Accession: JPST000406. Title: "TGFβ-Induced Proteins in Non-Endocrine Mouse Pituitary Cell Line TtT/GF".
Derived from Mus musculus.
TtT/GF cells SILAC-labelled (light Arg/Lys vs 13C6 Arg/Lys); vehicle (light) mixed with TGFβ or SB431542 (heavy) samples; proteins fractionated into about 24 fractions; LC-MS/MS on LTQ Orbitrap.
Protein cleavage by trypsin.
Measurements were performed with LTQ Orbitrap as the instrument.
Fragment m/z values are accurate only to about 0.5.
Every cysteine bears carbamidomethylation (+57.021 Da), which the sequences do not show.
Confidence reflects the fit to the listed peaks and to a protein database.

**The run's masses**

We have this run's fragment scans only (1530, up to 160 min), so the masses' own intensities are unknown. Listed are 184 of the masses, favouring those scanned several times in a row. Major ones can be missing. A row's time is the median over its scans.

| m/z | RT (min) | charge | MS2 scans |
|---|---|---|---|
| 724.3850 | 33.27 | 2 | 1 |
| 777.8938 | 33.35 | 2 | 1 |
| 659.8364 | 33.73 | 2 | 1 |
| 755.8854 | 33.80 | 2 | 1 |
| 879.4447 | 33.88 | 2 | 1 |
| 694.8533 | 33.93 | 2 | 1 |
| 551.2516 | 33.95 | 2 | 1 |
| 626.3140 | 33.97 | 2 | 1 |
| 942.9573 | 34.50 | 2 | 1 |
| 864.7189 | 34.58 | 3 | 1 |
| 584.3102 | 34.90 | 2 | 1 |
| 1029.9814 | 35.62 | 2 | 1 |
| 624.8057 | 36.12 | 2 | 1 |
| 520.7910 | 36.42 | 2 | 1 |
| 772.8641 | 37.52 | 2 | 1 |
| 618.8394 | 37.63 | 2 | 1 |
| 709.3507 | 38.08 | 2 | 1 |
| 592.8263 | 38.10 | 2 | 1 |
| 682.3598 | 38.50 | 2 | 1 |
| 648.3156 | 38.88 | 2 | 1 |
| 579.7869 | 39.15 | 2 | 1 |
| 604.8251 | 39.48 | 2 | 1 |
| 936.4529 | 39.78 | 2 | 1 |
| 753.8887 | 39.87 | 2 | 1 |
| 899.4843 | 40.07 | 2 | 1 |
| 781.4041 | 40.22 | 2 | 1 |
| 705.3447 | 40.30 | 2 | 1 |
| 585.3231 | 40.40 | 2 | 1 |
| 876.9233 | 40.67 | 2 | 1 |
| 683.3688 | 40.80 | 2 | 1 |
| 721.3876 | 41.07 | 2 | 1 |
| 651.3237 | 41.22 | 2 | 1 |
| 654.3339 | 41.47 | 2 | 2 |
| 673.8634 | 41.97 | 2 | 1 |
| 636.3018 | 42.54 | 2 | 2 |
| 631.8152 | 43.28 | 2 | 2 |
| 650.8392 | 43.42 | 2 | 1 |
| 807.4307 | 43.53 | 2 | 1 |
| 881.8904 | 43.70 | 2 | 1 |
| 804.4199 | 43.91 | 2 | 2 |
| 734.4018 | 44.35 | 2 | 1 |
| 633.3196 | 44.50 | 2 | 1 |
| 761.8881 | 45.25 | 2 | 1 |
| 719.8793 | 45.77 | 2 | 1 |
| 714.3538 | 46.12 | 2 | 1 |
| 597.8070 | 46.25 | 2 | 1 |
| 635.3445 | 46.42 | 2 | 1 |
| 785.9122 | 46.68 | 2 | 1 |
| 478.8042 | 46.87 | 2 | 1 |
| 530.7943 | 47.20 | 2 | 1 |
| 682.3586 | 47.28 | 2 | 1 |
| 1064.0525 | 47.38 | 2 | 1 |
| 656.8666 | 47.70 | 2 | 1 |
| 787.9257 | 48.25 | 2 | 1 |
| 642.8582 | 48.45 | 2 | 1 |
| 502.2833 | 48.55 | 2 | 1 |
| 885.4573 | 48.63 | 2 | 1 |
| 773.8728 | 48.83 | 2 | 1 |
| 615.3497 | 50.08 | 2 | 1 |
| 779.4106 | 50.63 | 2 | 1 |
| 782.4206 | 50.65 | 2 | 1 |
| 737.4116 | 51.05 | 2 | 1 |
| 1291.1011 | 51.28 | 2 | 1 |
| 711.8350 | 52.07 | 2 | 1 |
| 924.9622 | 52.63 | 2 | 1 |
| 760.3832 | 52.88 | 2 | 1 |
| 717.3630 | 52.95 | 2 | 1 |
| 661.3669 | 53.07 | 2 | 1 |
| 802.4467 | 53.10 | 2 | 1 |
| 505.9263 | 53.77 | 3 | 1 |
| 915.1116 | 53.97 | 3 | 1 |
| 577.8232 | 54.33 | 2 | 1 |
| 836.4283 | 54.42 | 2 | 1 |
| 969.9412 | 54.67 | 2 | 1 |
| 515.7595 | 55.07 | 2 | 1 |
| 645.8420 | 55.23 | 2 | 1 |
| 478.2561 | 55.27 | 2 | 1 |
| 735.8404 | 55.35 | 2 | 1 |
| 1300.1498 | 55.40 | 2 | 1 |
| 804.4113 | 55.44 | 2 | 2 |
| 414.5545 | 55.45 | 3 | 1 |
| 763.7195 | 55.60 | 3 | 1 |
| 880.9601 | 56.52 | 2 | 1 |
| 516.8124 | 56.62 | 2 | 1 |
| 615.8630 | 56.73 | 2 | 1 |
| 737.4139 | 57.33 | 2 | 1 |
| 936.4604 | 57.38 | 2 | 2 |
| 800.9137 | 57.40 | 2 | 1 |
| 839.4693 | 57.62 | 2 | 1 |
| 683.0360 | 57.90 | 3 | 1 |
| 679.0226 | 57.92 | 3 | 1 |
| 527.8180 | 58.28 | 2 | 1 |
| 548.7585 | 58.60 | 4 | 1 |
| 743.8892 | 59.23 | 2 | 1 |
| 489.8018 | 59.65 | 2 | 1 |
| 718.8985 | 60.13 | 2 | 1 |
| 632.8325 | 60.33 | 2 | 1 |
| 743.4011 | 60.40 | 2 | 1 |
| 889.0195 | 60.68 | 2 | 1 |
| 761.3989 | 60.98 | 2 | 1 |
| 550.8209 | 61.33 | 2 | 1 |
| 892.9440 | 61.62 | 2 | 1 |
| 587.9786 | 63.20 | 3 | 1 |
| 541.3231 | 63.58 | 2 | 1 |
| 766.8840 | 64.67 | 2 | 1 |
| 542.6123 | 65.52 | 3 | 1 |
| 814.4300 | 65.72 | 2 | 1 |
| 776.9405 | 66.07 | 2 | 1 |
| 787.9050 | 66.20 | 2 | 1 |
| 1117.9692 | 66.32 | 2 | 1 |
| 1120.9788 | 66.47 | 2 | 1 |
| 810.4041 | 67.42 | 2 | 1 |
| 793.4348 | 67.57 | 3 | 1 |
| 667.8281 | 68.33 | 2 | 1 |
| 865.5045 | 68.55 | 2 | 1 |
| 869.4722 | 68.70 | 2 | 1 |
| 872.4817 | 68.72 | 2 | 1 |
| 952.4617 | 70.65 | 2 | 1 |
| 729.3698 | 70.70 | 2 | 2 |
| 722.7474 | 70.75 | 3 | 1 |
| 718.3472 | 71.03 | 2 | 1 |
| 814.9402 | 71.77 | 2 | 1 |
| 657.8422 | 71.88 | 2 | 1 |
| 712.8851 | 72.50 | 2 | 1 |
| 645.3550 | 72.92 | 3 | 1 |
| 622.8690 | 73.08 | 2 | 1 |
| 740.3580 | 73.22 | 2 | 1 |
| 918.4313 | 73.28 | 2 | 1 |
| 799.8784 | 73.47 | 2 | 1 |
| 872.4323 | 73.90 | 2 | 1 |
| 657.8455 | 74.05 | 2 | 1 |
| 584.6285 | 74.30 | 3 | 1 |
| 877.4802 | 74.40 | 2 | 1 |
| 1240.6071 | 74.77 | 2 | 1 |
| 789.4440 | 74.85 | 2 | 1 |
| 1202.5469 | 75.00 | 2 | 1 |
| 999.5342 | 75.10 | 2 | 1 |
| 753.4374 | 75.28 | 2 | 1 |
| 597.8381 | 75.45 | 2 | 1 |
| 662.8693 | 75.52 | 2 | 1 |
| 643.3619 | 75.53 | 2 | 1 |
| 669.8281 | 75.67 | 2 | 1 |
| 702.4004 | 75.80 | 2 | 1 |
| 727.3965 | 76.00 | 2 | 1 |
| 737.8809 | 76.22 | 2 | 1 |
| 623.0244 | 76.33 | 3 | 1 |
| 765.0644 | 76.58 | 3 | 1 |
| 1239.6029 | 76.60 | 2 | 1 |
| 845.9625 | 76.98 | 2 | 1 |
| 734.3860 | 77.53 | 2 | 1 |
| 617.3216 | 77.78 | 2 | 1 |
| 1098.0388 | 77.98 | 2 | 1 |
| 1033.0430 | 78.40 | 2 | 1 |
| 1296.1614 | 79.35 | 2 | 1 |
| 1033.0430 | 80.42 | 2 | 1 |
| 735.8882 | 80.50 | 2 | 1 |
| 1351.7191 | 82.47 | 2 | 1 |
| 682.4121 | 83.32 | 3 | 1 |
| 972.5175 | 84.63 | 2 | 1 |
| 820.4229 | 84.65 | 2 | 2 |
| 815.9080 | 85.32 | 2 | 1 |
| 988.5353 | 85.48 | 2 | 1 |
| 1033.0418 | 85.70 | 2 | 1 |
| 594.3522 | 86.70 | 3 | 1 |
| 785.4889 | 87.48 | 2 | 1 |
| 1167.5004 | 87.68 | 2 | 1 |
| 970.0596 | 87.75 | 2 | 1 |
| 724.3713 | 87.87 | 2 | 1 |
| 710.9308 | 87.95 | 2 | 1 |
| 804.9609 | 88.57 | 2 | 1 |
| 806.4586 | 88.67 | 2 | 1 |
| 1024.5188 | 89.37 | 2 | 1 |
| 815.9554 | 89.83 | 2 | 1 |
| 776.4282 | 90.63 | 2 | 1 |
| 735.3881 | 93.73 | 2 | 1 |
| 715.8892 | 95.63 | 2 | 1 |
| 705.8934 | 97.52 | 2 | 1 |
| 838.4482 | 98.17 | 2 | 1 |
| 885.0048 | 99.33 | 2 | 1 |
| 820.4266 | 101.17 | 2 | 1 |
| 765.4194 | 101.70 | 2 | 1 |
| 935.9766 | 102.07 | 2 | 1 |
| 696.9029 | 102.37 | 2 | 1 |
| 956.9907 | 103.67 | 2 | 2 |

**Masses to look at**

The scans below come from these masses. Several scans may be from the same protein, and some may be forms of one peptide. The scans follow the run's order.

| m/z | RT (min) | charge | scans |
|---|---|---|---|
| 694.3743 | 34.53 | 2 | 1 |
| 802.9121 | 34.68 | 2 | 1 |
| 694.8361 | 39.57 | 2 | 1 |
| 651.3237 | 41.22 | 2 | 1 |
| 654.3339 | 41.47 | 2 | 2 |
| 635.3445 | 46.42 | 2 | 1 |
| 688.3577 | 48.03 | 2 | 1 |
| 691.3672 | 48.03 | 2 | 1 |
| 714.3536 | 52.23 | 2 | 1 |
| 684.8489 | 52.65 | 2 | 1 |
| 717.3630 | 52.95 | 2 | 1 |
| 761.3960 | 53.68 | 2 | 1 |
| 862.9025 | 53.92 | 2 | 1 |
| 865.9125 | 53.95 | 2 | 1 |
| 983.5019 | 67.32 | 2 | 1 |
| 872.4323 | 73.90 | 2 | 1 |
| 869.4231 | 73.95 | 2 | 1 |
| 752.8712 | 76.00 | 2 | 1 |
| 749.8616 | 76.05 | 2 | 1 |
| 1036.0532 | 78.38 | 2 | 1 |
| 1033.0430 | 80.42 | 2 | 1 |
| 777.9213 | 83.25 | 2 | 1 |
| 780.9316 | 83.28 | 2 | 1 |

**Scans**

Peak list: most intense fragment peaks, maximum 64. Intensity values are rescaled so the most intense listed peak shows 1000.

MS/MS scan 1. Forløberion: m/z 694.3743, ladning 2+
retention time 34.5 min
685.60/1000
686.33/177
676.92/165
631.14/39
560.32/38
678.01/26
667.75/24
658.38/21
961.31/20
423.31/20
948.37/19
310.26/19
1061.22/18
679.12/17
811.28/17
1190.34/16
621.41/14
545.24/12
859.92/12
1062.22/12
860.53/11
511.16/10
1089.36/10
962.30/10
Proposed peptide: QGLQTTQAHLER(+6.02) (near certain)
Marked peaks: 310.26 is y2; 423.31 is y3; 560.32 is y4; 631.14 is y5; 961.31 is y8; 685.60 is precursor-H2O^2; 686.33 is precursor-NH3^2; 962.30 is y8 isotope

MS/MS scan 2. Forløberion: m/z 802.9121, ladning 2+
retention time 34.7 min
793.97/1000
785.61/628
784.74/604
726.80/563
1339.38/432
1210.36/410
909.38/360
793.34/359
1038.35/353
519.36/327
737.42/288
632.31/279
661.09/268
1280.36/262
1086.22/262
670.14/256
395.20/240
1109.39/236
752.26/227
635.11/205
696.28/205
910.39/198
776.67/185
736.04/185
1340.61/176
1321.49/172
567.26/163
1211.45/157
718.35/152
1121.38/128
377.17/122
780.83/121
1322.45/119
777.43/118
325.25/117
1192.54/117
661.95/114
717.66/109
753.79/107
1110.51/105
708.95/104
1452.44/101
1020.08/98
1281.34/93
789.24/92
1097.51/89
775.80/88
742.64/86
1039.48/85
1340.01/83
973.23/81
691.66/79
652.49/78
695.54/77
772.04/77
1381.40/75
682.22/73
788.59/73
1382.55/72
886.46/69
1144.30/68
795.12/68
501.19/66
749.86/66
Proposed peptide: MK(+6.02)ETAENYLGHTAK(+6.02) (near certain)
Marked peaks: 325.25 is y3; 519.36 is y5; 632.31 is y6; 909.38 is y8; 1038.35 is y9; 1109.39 is y10; 1210.36 is y11; 1339.38 is y12; 670.14 is y12^2; 737.42 is y13^2; 395.20 is b3; 567.26 is b5; 696.28 is b6; 973.23 is b8; 1086.22 is b9; 1280.36 is b11; 1381.40 is b12; 1452.44 is b13; 726.80 is b13^2; 501.19 is y5-H2O; 1192.54 is y11-H2O; 1321.49 is y12-H2O; 377.17 is b3-H2O; 682.22 is b12-H2O^2; 793.97 is precursor-H2O^2; 910.39 is y8 isotope; 1039.48 is y9 isotope; 1110.51 is y10 isotope; 1211.45 is y11 isotope; 1281.34 is b11 isotope; 1322.45 is y12-H2O isotope; 1382.55 is b12 isotope

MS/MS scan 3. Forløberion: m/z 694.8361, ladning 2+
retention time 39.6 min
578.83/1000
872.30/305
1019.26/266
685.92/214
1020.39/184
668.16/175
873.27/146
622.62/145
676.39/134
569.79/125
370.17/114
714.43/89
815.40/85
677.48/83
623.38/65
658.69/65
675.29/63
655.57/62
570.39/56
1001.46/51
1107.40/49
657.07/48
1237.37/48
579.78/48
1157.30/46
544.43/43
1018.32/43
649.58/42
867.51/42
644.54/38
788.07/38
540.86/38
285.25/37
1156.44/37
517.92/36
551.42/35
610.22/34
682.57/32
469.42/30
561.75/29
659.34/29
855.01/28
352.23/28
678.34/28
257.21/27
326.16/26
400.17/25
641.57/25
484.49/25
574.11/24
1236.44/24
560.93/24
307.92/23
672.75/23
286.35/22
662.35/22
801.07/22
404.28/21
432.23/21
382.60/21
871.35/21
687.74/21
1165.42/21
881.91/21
Proposed peptide: TMHFGTPTAYEK(+6.02) (near certain)
Marked peaks: 714.43 is y6; 815.40 is y7; 872.30 is y8; 1019.26 is y9; 1156.44 is y10; 578.83 is y10^2; 370.17 is b3; 574.11 is b5; 675.29 is b6; 1107.40 is b10; 1236.44 is b11; 1001.46 is y9-H2O; 569.79 is y10-H2O^2; 352.23 is b3-H2O; 685.92 is precursor-H2O^2; 1020.39 is y9 isotope

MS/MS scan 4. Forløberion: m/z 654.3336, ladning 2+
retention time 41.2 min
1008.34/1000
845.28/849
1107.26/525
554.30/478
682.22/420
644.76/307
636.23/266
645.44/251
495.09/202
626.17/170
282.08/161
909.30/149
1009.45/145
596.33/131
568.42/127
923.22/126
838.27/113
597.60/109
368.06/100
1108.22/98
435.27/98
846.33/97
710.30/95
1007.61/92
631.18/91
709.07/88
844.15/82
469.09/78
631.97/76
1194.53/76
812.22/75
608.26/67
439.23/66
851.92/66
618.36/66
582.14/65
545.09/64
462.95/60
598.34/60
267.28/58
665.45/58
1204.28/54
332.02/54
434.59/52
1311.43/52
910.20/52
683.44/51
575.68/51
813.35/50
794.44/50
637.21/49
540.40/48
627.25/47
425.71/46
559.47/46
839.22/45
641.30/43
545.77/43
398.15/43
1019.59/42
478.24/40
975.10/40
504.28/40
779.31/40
Proposed peptide: ISVYYNEATGGK(+6.02) (near certain)
Marked peaks: 368.06 is y4; 439.23 is y5; 682.22 is y7; 845.28 is y8; 1008.34 is y9; 1107.26 is y10; 554.30 is y10^2; 1194.53 is y11; 597.60 is y11^2; 626.17 is b5; 282.08 is b3-H2O; 608.26 is b5-H2O; 923.22 is b8-NH3; 645.44 is precursor-H2O^2; 627.25 is b5 isotope; 846.33 is y8 isotope; 1009.45 is y9 isotope; 1108.22 is y10 isotope

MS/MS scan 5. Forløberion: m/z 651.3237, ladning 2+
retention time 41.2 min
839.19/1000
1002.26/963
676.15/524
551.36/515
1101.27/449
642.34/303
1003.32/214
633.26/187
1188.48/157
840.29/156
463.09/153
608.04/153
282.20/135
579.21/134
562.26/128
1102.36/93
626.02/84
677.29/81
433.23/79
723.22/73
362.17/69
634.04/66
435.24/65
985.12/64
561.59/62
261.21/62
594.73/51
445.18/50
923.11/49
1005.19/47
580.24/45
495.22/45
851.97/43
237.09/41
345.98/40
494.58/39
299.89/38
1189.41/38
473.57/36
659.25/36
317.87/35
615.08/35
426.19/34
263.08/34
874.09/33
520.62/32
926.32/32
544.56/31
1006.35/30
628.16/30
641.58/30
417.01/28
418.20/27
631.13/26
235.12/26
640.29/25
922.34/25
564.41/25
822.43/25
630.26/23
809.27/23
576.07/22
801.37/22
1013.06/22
Against scan 4, the neutral mass is about 6.02 Da lighter. The peaks in common include scan 4's b5. Moved by the same mass: that scan's y4 to 362.17, y5 to 433.23, y7 to 676.15, y8 to 839.19, y9 to 1002.26.
Proposed peptide: ISVYYNEATGGK (near certain)
Marked peaks: 362.17 is y4; 433.23 is y5; 562.26 is y6; 676.15 is y7; 839.19 is y8; 1002.26 is y9; 1101.27 is y10; 551.36 is y10^2; 1188.48 is y11; 594.73 is y11^2; 299.89 is b3; 463.09 is b4; 626.02 is b5; 445.18 is b4-H2O; 608.04 is b5-H2O; 723.22 is b6-NH3; 922.34 is b8-H2O; 642.34 is precursor-H2O^2; 677.29 is y7 isotope; 840.29 is y8 isotope; 1003.32 is y9 isotope; 1102.36 is y10 isotope; 1189.41 is y11 isotope

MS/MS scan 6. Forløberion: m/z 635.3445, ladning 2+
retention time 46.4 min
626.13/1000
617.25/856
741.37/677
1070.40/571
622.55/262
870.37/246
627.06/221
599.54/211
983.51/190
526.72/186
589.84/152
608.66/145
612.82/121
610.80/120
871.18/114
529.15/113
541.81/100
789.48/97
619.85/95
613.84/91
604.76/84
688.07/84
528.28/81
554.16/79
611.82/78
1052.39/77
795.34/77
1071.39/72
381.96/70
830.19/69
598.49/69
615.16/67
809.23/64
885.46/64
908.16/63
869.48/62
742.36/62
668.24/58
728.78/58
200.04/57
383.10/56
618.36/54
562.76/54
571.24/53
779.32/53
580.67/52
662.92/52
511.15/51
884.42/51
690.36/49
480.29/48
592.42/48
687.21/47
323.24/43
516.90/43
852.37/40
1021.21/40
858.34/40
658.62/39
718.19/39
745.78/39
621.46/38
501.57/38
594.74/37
Proposed peptide: AQSLEPYGTGLK(+6.02) (near certain)
Marked peaks: 323.24 is y3; 741.37 is y7; 870.37 is y8; 983.51 is y9; 1070.40 is y10; 200.04 is b2; 529.15 is b5; 852.37 is y8-H2O; 1052.39 is y10-H2O; 526.72 is y10-H2O^2; 511.15 is b5-H2O; 626.13 is precursor-H2O^2; 742.36 is y7 isotope; 871.18 is y8 isotope; 1071.39 is y10 isotope

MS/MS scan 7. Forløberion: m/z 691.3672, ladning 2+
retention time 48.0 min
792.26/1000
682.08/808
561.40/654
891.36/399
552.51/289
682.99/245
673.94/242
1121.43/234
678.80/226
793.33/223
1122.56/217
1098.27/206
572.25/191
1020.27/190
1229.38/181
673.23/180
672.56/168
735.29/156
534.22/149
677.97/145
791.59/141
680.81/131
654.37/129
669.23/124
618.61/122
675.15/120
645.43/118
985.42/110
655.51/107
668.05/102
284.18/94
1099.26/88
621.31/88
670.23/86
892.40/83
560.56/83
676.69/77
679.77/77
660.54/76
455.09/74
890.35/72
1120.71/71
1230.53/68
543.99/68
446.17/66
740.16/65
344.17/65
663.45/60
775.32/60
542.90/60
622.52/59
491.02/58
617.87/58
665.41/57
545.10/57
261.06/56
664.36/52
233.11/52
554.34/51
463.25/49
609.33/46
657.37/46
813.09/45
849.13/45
Proposed peptide: FLTEVGNSHIMK(+6.02) (near certain)
Marked peaks: 284.18 is y2; 534.22 is y4; 621.31 is y5; 735.29 is y6; 792.26 is y7; 891.36 is y8; 446.17 is y8^2; 1020.27 is y9; 1121.43 is y10; 561.40 is y10^2; 617.87 is y11^2; 261.06 is b2; 491.02 is b4; 985.42 is b9; 1229.38 is b11; 775.32 is y7-NH3; 344.17 is b3-H2O; 572.25 is b5-H2O; 233.11 is a2; 463.25 is a4; 682.08 is precursor-H2O^2; 793.33 is y7 isotope; 892.40 is y8 isotope; 1230.53 is b11 isotope

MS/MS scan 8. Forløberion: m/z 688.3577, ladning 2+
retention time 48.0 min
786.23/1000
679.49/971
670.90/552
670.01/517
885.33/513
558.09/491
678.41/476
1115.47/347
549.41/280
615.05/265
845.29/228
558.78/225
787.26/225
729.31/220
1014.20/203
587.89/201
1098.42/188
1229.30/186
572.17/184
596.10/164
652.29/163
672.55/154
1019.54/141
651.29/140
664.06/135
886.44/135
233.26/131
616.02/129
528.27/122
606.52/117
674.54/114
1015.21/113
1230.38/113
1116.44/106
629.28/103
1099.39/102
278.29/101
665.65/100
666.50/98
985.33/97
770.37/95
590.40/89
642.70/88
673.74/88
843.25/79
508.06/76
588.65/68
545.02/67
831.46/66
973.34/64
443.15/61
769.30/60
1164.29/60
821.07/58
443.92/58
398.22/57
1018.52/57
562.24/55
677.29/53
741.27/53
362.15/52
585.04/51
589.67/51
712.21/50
Relative to scan 7, this peptide measures about 6.02 Da lighter. The peaks in common include scan 7's b9 and b11. Shifted by that mass: that scan's y4 to 528.27, y5 to 615.05, y6 to 729.31, y7 to 786.23, y8 to 885.33.
Proposed peptide: FLTEVGNSHIMK (near certain)
Marked peaks: 528.27 is y4; 615.05 is y5; 729.31 is y6; 786.23 is y7; 885.33 is y8; 443.15 is y8^2; 1014.20 is y9; 1115.47 is y10; 558.09 is y10^2; 362.15 is b3; 590.40 is b5; 985.33 is b9; 1098.42 is b10; 1229.30 is b11; 712.21 is y6-NH3; 769.30 is y7-NH3; 572.17 is b5-H2O; 629.28 is b6-H2O; 562.24 is a5; 679.49 is precursor-H2O^2; 616.02 is y5 isotope; 787.26 is y7 isotope; 886.44 is y8 isotope; 1015.21 is y9 isotope; 1099.39 is b10 isotope; 1116.44 is y10 isotope; 1230.38 is b11 isotope

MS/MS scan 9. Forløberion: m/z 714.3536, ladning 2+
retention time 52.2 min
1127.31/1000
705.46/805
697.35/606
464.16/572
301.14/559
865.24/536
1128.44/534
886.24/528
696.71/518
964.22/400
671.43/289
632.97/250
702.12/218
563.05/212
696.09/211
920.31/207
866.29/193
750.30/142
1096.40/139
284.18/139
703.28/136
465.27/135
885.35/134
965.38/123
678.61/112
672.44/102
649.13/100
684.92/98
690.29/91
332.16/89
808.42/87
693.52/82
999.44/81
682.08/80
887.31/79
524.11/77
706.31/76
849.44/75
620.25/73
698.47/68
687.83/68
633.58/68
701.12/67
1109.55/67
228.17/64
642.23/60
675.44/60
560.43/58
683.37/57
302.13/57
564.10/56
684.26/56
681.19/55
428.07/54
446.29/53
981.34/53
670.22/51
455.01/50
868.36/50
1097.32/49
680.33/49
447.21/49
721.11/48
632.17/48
Proposed peptide: YHYVGTFLDGQK (near certain)
Marked peaks: 332.16 is y3; 808.42 is y7; 865.24 is y8; 964.22 is y9; 1127.31 is y10; 632.97 is y11^2; 301.14 is b2; 464.16 is b3; 563.05 is b4; 620.25 is b5; 721.11 is b6; 868.36 is b7; 981.34 is b8; 1096.40 is b9; 705.46 is precursor-H2O^2; 465.27 is b3 isotope; 866.29 is y8 isotope; 965.38 is y9 isotope; 1097.32 is b9 isotope; 1128.44 is y10 isotope

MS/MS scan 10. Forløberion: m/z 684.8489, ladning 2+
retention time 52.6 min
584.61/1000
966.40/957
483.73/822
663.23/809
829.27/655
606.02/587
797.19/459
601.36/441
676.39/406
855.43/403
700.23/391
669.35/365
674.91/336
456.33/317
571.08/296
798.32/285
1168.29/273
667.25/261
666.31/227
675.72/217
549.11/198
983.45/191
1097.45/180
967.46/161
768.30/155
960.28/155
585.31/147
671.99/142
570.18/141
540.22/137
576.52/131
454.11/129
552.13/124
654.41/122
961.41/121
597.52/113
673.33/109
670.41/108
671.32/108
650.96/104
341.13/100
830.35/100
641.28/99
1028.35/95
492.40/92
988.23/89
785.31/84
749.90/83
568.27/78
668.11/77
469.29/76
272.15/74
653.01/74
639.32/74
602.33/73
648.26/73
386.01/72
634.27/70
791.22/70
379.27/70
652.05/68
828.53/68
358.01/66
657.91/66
Proposed peptide: TVAMHEVFLCR(+6.02) (near certain)
Marked peaks: 341.13 is y2; 454.11 is y3; 601.36 is y4; 700.23 is y5; 829.27 is y6; 966.40 is y7; 483.73 is y7^2; 1097.45 is y8; 549.11 is y8^2; 1168.29 is y9; 584.61 is y9^2; 634.27 is y10^2; 272.15 is b3; 540.22 is b5; 669.35 is b6; 768.30 is b7; 1028.35 is b9; 386.01 is b4-NH3; 641.28 is a6; 602.33 is y4 isotope; 670.41 is b6 isotope; 830.35 is y6 isotope; 967.46 is y7 isotope

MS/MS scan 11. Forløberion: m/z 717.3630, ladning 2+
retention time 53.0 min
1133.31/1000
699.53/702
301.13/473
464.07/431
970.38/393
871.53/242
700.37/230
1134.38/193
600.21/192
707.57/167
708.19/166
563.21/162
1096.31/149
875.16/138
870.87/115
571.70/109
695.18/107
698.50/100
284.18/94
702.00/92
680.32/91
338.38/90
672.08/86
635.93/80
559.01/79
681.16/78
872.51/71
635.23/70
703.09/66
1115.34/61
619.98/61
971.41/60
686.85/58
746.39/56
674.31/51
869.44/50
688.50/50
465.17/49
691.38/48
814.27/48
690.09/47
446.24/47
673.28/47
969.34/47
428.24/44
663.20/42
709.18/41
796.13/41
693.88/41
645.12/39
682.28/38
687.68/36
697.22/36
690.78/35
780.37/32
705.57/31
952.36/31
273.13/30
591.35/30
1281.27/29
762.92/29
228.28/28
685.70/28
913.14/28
Relative to scan 9, the neutral mass is about 6.02 Da heavier. Recurring here: scan 9's b2, b3, b4 and b9. Shifted by that mass: that scan's y3 to 338.38, y7 to 814.27, y8 to 871.53, y9 to 970.38, y10 to 1133.31.
Proposed peptide: YHYVGTFLDGQK(+6.02) (near certain)
Marked peaks: 338.38 is y3; 814.27 is y7; 871.53 is y8; 970.38 is y9; 1133.31 is y10; 635.93 is y11^2; 301.13 is b2; 464.07 is b3; 563.21 is b4; 1096.31 is b9; 695.18 is y6-H2O; 952.36 is y9-H2O; 446.24 is b3-H2O; 273.13 is a2; 708.19 is precursor-H2O^2; 465.17 is b3 isotope; 872.51 is y8 isotope; 971.41 is y9 isotope; 1134.38 is y10 isotope

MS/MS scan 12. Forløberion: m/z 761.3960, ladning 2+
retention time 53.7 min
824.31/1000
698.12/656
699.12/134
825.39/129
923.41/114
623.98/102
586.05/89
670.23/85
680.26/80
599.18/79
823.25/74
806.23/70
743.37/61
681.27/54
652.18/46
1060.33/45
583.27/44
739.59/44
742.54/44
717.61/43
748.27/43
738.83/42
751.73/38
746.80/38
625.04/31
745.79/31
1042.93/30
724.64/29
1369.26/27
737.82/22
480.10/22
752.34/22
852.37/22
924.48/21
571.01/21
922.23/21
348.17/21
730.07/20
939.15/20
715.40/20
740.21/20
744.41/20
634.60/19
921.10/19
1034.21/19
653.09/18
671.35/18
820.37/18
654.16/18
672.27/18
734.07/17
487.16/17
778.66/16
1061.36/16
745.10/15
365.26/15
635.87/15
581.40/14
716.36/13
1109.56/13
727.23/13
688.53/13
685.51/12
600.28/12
Proposed peptide: FADQHVPGSPFSVK(+6.02) (near certain)
Marked peaks: 583.27 is y5; 670.23 is y6; 824.31 is y8; 923.41 is y9; 1060.33 is y10; 599.18 is b5; 698.12 is b6; 852.37 is b8; 939.15 is b9; 806.23 is y8-H2O; 680.26 is b6-H2O; 922.23 is b9-NH3; 571.01 is a5; 586.05 is y11-H2O^2 or y11-NH3^2; 752.34 is precursor-H2O^2; 600.28 is b5 isotope; 671.35 is y6 isotope; 699.12 is b6 isotope; 825.39 is y8 isotope; 924.48 is y9 isotope; 1061.36 is y10 isotope

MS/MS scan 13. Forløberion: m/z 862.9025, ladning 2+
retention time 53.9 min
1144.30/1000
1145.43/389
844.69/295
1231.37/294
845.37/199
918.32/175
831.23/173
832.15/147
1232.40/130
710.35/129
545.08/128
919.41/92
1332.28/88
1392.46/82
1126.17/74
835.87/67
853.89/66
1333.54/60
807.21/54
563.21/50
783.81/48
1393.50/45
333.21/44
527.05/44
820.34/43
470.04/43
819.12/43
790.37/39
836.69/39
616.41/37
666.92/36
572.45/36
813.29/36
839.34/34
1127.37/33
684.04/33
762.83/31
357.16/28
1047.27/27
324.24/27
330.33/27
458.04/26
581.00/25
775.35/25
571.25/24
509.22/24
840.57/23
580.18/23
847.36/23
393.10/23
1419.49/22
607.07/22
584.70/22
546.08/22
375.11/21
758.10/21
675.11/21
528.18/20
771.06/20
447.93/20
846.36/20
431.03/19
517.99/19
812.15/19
Proposed peptide: TGFSTSPESPYTHWK (near certain)
Marked peaks: 470.04 is y3; 571.25 is y4; 831.23 is y6; 918.32 is y7; 1047.27 is y8; 1144.30 is y9; 1231.37 is y10; 1332.28 is y11; 1419.49 is y12; 710.35 is y12^2; 783.81 is y13^2; 393.10 is b4; 581.00 is b6; 807.21 is b8; 1392.46 is b13; 813.29 is y6-H2O; 375.11 is b4-H2O; 563.21 is b6-H2O; 853.89 is precursor-H2O^2; 919.41 is y7 isotope; 1145.43 is y9 isotope; 1232.40 is y10 isotope; 1393.50 is b13 isotope

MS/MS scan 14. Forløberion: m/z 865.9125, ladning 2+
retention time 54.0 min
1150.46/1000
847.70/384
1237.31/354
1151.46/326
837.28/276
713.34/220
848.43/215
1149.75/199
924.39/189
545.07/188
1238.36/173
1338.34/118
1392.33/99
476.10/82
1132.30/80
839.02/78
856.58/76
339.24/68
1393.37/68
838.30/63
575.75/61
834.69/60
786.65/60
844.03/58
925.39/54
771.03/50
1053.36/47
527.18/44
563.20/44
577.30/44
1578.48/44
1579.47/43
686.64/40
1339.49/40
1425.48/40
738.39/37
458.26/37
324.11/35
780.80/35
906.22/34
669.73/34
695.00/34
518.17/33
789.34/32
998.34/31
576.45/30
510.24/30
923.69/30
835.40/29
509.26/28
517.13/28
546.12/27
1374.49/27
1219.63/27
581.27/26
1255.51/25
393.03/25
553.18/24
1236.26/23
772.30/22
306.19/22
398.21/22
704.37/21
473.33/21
Compared with scan 13, this peptide measures about 6.02 Da heavier. Shared peaks include that scan's b4, b6 and b13. Moved by the same mass: that scan's y4 to 577.30, y6 to 837.28, y7 to 924.39, y8 to 1053.36, y9 to 1150.46.
Proposed peptide: TGFSTSPESPYTHWK(+6.02) (near certain)
Marked peaks: 339.24 is y2; 577.30 is y4; 837.28 is y6; 924.39 is y7; 1053.36 is y8; 527.18 is y8^2; 1150.46 is y9; 575.75 is y9^2; 1237.31 is y10; 1338.34 is y11; 669.73 is y11^2; 1425.48 is y12; 713.34 is y12^2; 306.19 is b3; 393.03 is b4; 581.27 is b6; 1255.51 is b12; 1392.33 is b13; 1578.48 is b14; 458.26 is y3-H2O; 906.22 is y7-H2O; 1132.30 is y9-H2O; 563.20 is b6-H2O; 789.34 is b8-H2O; 1374.49 is b13-H2O; 553.18 is a6; 476.10 is y3 or b5-H2O; 838.30 is y6 isotope; 925.39 is y7 isotope; 1151.46 is y9 isotope; 1238.36 is y10 isotope; 1339.49 is y11 isotope; 1393.37 is b13 isotope; 1579.47 is b14 isotope

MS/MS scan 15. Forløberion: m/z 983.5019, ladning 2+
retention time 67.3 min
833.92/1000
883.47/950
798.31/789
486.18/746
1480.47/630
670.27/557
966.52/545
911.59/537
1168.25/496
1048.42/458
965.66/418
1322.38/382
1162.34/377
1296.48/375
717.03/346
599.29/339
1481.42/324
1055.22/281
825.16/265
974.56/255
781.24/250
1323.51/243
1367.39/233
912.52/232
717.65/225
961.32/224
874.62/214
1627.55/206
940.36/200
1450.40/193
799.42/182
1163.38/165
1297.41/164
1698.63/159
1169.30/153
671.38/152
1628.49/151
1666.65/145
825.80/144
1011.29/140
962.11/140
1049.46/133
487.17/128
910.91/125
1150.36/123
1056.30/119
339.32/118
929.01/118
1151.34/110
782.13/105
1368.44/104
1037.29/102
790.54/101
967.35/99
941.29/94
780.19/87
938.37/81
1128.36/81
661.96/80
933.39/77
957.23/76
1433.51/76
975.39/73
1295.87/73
Proposed peptide: TVVSEQCNHLQAIFASR(+6.02) (near certain)
Marked peaks: 486.18 is y4; 599.29 is y5; 670.27 is y6; 798.31 is y7; 911.59 is y8; 1048.42 is y9; 1162.34 is y10; 1322.38 is y11; 661.96 is y11^2; 1450.40 is y12; 790.54 is y13^2; 1666.65 is y14; 833.92 is y14^2; 883.47 is y15^2; 933.39 is y16^2; 1055.22 is b9; 1168.25 is b10; 1296.48 is b11; 1367.39 is b12; 1480.47 is b13; 1627.55 is b14; 1698.63 is b15; 780.19 is y7-H2O; 1433.51 is y12-NH3; 1037.29 is b9-H2O; 1150.36 is b10-H2O; 781.24 is y7-NH3 or y13-H2O^2; 974.56 is precursor-H2O^2; 487.17 is y4 isotope; 671.38 is y6 isotope; 799.42 is y7 isotope; 912.52 is y8 isotope; 1049.46 is y9 isotope; 1056.30 is b9 isotope; 1163.38 is y10 isotope; 1169.30 is b10 isotope; 1297.41 is b11 isotope; 1323.51 is y11 isotope; 1368.44 is b12 isotope; 1481.42 is b13 isotope; 1628.49 is b14 isotope

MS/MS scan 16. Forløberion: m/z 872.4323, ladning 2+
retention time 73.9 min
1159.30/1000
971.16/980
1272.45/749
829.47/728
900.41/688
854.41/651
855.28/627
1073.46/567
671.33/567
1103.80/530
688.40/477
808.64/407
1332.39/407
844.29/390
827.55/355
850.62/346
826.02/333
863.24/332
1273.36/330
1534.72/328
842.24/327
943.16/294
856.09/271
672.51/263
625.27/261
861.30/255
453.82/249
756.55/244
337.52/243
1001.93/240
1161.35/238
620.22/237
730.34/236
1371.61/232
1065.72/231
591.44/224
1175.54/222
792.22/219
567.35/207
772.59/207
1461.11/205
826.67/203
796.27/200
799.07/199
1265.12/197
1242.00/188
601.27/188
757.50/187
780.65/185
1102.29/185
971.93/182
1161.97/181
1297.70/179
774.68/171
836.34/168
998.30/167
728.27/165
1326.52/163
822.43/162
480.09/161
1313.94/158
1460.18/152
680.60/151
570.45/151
Proposed peptide: VGDTVLGMATQCVQMK(+6.02) (near certain)
Marked peaks: 671.33 is y5; 799.07 is y6; 900.41 is y7; 971.16 is y8; 1102.29 is y9; 1159.30 is y10; 1272.45 is y11; 1371.61 is y12; 844.29 is b9; 1073.46 is b11; 1332.39 is b13; 567.35 is b6-H2O; 863.24 is precursor-H2O^2; 672.51 is y5 isotope; 1273.36 is y11 isotope

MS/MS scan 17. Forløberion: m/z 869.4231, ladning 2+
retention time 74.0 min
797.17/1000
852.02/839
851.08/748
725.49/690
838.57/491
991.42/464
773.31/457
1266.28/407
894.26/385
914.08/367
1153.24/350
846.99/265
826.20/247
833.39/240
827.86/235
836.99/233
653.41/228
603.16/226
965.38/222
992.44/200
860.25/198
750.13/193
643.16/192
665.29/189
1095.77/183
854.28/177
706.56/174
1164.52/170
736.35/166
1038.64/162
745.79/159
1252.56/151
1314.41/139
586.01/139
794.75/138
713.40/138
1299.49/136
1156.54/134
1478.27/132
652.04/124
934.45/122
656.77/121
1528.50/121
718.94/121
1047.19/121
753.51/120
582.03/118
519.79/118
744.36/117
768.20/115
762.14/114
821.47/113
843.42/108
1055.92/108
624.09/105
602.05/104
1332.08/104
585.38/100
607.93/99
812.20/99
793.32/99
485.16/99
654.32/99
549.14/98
Compared with scan 16, the neutral mass is about 6.02 Da lighter. Shifted by that mass: that scan's y5 to 665.29, y6 to 793.32, y7 to 894.26, y8 to 965.38, y10 to 1153.24.
Proposed peptide: VGDTVLGMATQCVQMK (very likely)
Marked peaks: 665.29 is y5; 793.32 is y6; 894.26 is y7; 965.38 is y8; 1153.24 is y10; 1266.28 is y11; 585.38 is b6; 773.31 is b8; 624.09 is b7-H2O; 826.20 is b9-H2O; 1314.41 is b13-H2O; 860.25 is precursor-H2O^2

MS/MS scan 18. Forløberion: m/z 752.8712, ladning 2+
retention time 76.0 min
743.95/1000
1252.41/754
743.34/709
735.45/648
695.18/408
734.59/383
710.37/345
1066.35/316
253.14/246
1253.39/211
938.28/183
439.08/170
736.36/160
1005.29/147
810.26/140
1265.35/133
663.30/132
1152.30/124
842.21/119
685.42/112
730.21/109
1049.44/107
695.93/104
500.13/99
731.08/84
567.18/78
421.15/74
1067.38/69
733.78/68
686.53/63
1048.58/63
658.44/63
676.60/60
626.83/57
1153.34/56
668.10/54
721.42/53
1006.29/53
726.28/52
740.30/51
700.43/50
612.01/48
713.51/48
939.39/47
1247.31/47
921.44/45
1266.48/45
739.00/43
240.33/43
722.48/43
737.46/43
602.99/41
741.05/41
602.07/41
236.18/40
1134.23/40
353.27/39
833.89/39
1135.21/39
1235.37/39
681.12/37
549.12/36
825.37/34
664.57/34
Proposed peptide: DHWQQFYFLSK(+6.02) (near certain)
Marked peaks: 500.13 is y4; 663.30 is y5; 810.26 is y6; 938.28 is y7; 1066.35 is y8; 1252.41 is y9; 626.83 is y9^2; 439.08 is b3; 567.18 is b4; 842.21 is b6; 1005.29 is b7; 1152.30 is b8; 1265.35 is b9; 1049.44 is y8-NH3; 1235.37 is y9-NH3; 549.12 is b4-H2O; 1134.23 is b8-H2O; 1247.31 is b9-H2O; 695.18 is b5 or y10^2; 743.95 is precursor-H2O^2; 939.39 is y7 isotope; 1006.29 is b7 isotope; 1067.38 is y8 isotope; 1153.34 is b8 isotope; 1253.39 is y9 isotope; 1266.48 is b9 isotope

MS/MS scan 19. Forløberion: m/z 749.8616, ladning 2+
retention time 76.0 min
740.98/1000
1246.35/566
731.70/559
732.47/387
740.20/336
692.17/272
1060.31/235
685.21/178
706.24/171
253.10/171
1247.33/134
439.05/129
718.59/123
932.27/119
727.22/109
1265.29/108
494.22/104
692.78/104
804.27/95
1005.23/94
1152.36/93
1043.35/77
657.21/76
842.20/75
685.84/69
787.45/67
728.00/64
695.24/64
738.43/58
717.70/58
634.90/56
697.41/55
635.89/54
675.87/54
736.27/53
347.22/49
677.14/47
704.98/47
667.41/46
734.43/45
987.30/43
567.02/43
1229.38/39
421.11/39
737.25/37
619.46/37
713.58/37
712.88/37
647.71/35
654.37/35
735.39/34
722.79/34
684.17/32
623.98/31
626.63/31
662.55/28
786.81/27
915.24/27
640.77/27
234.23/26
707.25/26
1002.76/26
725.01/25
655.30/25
Against scan 18, this peptide measures about 6.02 Da lighter. Recurring here: scan 18's b3, b4, b6, b7, b8 and b9. Moved by the same mass: that scan's y4 to 494.22, y5 to 657.21, y6 to 804.27, y7 to 932.27, y8 to 1060.31.
Proposed peptide: DHWQQFYFLSK (near certain)
Marked peaks: 347.22 is y3; 494.22 is y4; 657.21 is y5; 804.27 is y6; 932.27 is y7; 1060.31 is y8; 1246.35 is y9; 692.17 is y10^2; 253.10 is b2; 439.05 is b3; 567.02 is b4; 695.24 is b5; 842.20 is b6; 1005.23 is b7; 1152.36 is b8; 1265.29 is b9; 915.24 is y7-NH3; 1043.35 is y8-NH3; 1229.38 is y9-NH3; 421.11 is b3-H2O; 677.14 is b5-H2O; 987.30 is b7-H2O; 740.98 is precursor-H2O^2

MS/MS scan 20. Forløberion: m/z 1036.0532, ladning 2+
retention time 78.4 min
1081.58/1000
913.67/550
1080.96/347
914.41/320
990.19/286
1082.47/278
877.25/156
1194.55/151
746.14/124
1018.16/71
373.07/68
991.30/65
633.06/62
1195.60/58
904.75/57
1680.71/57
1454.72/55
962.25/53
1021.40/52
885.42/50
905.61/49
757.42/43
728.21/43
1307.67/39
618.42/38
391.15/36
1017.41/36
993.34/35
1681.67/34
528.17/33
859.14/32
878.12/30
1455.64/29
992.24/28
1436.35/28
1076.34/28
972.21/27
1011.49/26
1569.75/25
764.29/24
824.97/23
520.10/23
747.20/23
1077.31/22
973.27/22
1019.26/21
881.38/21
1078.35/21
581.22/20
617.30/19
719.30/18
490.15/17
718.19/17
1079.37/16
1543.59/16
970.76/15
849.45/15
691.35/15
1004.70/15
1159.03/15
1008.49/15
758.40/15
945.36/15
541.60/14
Proposed peptide: MIPCDFLIPVQTQHPIR(+6.02) (near certain)
Marked peaks: 391.15 is y3; 528.17 is y4; 757.42 is y6; 885.42 is y7; 1081.58 is y9; 1194.55 is y10; 1307.67 is y11; 1454.72 is y12; 1569.75 is y13; 913.67 is y15^2; 764.29 is b6; 877.25 is b7; 990.19 is b8; 1543.59 is b13; 1680.71 is b14; 373.07 is y3-H2O; 746.14 is b6-H2O; 859.14 is b7-H2O; 758.40 is y6 isotope; 878.12 is b7 isotope; 991.30 is b8 isotope; 1082.47 is y9 isotope; 1195.60 is y10 isotope; 1455.64 is y12 isotope; 1681.67 is b14 isotope

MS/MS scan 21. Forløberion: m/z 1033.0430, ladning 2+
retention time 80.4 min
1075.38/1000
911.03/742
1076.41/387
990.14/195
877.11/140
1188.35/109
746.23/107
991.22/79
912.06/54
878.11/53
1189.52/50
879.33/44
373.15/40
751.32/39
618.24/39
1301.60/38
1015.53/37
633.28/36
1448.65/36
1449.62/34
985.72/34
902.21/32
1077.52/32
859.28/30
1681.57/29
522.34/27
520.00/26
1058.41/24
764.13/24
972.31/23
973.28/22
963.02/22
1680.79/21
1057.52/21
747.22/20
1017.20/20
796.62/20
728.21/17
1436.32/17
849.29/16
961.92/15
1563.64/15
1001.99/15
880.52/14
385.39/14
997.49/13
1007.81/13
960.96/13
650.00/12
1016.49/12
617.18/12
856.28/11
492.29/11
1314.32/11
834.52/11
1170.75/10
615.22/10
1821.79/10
Relative to scan 20, this peptide measures about 6.02 Da lighter. Recurring here: that scan's b6, b7, b8 and b14. Moved by the same mass: that scan's y4 to 522.34, y6 to 751.32, y9 to 1075.38, y10 to 1188.35, y11 to 1301.60.
Proposed peptide: MIPCDFLIPVQTQHPIR (near certain)
Marked peaks: 522.34 is y4; 751.32 is y6; 1075.38 is y9; 1188.35 is y10; 1301.60 is y11; 1448.65 is y12; 911.03 is y15^2; 764.13 is b6; 877.11 is b7; 990.14 is b8; 1680.79 is b14; 633.28 is y5-NH3; 1057.52 is y9-H2O; 1058.41 is y9-NH3; 746.23 is b6-H2O; 859.28 is b7-H2O; 972.31 is b8-H2O; 747.22 is b6-H2O isotope; 878.11 is b7 isotope; 991.22 is b8 isotope; 1076.41 is y9 isotope; 1189.52 is y10 isotope; 1449.62 is y12 isotope

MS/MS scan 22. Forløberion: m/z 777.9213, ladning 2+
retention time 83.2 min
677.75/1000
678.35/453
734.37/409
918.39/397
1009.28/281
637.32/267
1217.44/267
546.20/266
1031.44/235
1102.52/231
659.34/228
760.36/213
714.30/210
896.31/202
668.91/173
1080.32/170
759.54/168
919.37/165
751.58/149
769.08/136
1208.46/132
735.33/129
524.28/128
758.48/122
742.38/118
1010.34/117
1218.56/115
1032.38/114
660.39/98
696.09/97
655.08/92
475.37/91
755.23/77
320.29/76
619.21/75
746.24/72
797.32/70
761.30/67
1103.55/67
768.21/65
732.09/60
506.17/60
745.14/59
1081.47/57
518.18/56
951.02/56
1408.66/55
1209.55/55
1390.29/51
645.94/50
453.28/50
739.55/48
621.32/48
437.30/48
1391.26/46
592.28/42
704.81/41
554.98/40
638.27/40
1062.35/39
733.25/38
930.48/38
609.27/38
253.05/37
Proposed peptide: SLHDALCVLAQTVK (near certain)
Marked peaks: 475.37 is y4; 546.20 is y5; 659.34 is y6; 758.48 is y7; 918.39 is y8; 1031.44 is y9; 1102.52 is y10; 1217.44 is y11; 677.75 is y12^2; 734.37 is y13^2; 524.28 is b5; 637.32 is b6; 797.32 is b7; 896.31 is b8; 1009.28 is b9; 1080.32 is b10; 1208.46 is b11; 1408.66 is b13; 668.91 is y12-H2O^2; 506.17 is b5-H2O; 619.21 is b6-H2O; 1062.35 is b10-H2O; 769.08 is precursor-H2O^2; 638.27 is b6 isotope; 660.39 is y6 isotope; 919.37 is y8 isotope; 1010.34 is b9 isotope; 1032.38 is y9 isotope; 1081.47 is b10 isotope; 1103.55 is y10 isotope; 1209.55 is b11 isotope; 1218.56 is y11 isotope

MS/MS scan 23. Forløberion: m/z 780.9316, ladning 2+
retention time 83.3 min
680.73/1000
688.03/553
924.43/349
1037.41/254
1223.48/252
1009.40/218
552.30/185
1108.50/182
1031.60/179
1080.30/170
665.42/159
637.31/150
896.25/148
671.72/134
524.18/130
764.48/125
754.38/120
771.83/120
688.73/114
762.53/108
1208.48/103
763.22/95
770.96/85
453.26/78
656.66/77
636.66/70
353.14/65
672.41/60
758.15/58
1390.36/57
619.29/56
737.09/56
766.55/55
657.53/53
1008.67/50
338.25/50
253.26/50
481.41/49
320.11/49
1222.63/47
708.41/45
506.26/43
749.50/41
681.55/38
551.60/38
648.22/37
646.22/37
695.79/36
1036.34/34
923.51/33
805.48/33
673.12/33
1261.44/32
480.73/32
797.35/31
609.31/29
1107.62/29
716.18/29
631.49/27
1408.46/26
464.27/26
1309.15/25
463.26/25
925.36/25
Relative to scan 22, this peptide measures about 6.02 Da heavier. Shared peaks include that scan's b5, b6, b7, b8, b9, b10, b11 and b13. Shifted by that mass: scan 22's y5 to 552.30, y6 to 665.42, y7 to 764.48, y8 to 924.43, y9 to 1037.41.
Proposed peptide: SLHDALCVLAQTVK(+6.02) (near certain)
Marked peaks: 353.14 is y3; 552.30 is y5; 665.42 is y6; 764.48 is y7; 924.43 is y8; 1037.41 is y9; 1108.50 is y10; 1223.48 is y11; 680.73 is y12^2; 338.25 is b3; 453.26 is b4; 524.18 is b5; 637.31 is b6; 797.35 is b7; 896.25 is b8; 1009.40 is b9; 1080.30 is b10; 1208.48 is b11; 1408.46 is b13; 464.27 is y4-NH3; 648.22 is y6-NH3; 671.72 is y12-H2O^2; 320.11 is b3-H2O; 506.26 is b5-H2O; 619.29 is b6-H2O; 609.31 is a6; 771.83 is precursor-H2O^2; 925.36 is y8 isotope

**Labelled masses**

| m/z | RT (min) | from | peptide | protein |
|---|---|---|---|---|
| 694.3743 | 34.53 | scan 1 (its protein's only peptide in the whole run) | QGLQTTQAHLER(+6.02) | Gapvd1 (rests on one peptide) |
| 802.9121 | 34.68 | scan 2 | MK(+6.02)ETAENYLGHTAK(+6.02) | Hspa9 |
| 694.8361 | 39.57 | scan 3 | TMHFGTPTAYEK(+6.02) | Xpnpep1 |
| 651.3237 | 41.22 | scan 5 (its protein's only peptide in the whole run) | ISVYYNEATGGK | Tubb5 (rests on one peptide) |
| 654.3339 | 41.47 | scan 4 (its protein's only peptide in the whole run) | ISVYYNEATGGK(+6.02) | Tubb5 (rests on one peptide) |
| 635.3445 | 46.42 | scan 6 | AQSLEPYGTGLK(+6.02) | Kank2 |
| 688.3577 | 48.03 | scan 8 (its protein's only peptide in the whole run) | FLTEVGNSHIMK | Birc6 (rests on one peptide) |
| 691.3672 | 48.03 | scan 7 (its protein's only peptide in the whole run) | FLTEVGNSHIMK(+6.02) | Birc6 (rests on one peptide) |
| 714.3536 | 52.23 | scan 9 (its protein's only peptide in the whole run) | YHYVGTFLDGQK | Fkbp9 (rests on one peptide) |
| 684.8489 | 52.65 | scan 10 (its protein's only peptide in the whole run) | TVAMHEVFLCR(+6.02) | Snx6 (rests on one peptide) |
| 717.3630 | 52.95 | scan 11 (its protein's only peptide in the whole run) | YHYVGTFLDGQK(+6.02) | Fkbp9 (rests on one peptide) |
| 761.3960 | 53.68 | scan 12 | FADQHVPGSPFSVK(+6.02) | Flna |
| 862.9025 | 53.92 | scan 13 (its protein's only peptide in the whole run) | TGFSTSPESPYTHWK | Prmt1 (rests on one peptide) |
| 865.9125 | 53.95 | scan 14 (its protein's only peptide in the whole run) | TGFSTSPESPYTHWK(+6.02) | Prmt1 (rests on one peptide) |
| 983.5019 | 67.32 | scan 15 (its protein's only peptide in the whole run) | TVVSEQCNHLQAIFASR(+6.02) | Gpc4 (rests on one peptide) |
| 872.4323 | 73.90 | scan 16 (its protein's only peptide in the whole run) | VGDTVLGMATQCVQMK(+6.02) | Ago2 (rests on one peptide) |
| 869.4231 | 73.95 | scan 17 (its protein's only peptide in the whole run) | VGDTVLGMATQCVQMK | Ago2 (rests on one peptide) |
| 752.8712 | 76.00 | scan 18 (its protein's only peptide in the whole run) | DHWQQFYFLSK(+6.02) | Fbxo2 (rests on one peptide) |
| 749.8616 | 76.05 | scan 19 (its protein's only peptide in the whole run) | DHWQQFYFLSK | Fbxo2 (rests on one peptide) |
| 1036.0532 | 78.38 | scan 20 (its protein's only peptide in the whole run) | MIPCDFLIPVQTQHPIR(+6.02) | Gpi (rests on one peptide) |
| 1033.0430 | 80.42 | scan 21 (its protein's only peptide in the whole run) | MIPCDFLIPVQTQHPIR | Gpi (rests on one peptide) |
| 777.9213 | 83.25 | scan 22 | SLHDALCVLAQTVK | Cct2 |
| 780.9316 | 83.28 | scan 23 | SLHDALCVLAQTVK(+6.02) | Cct2 |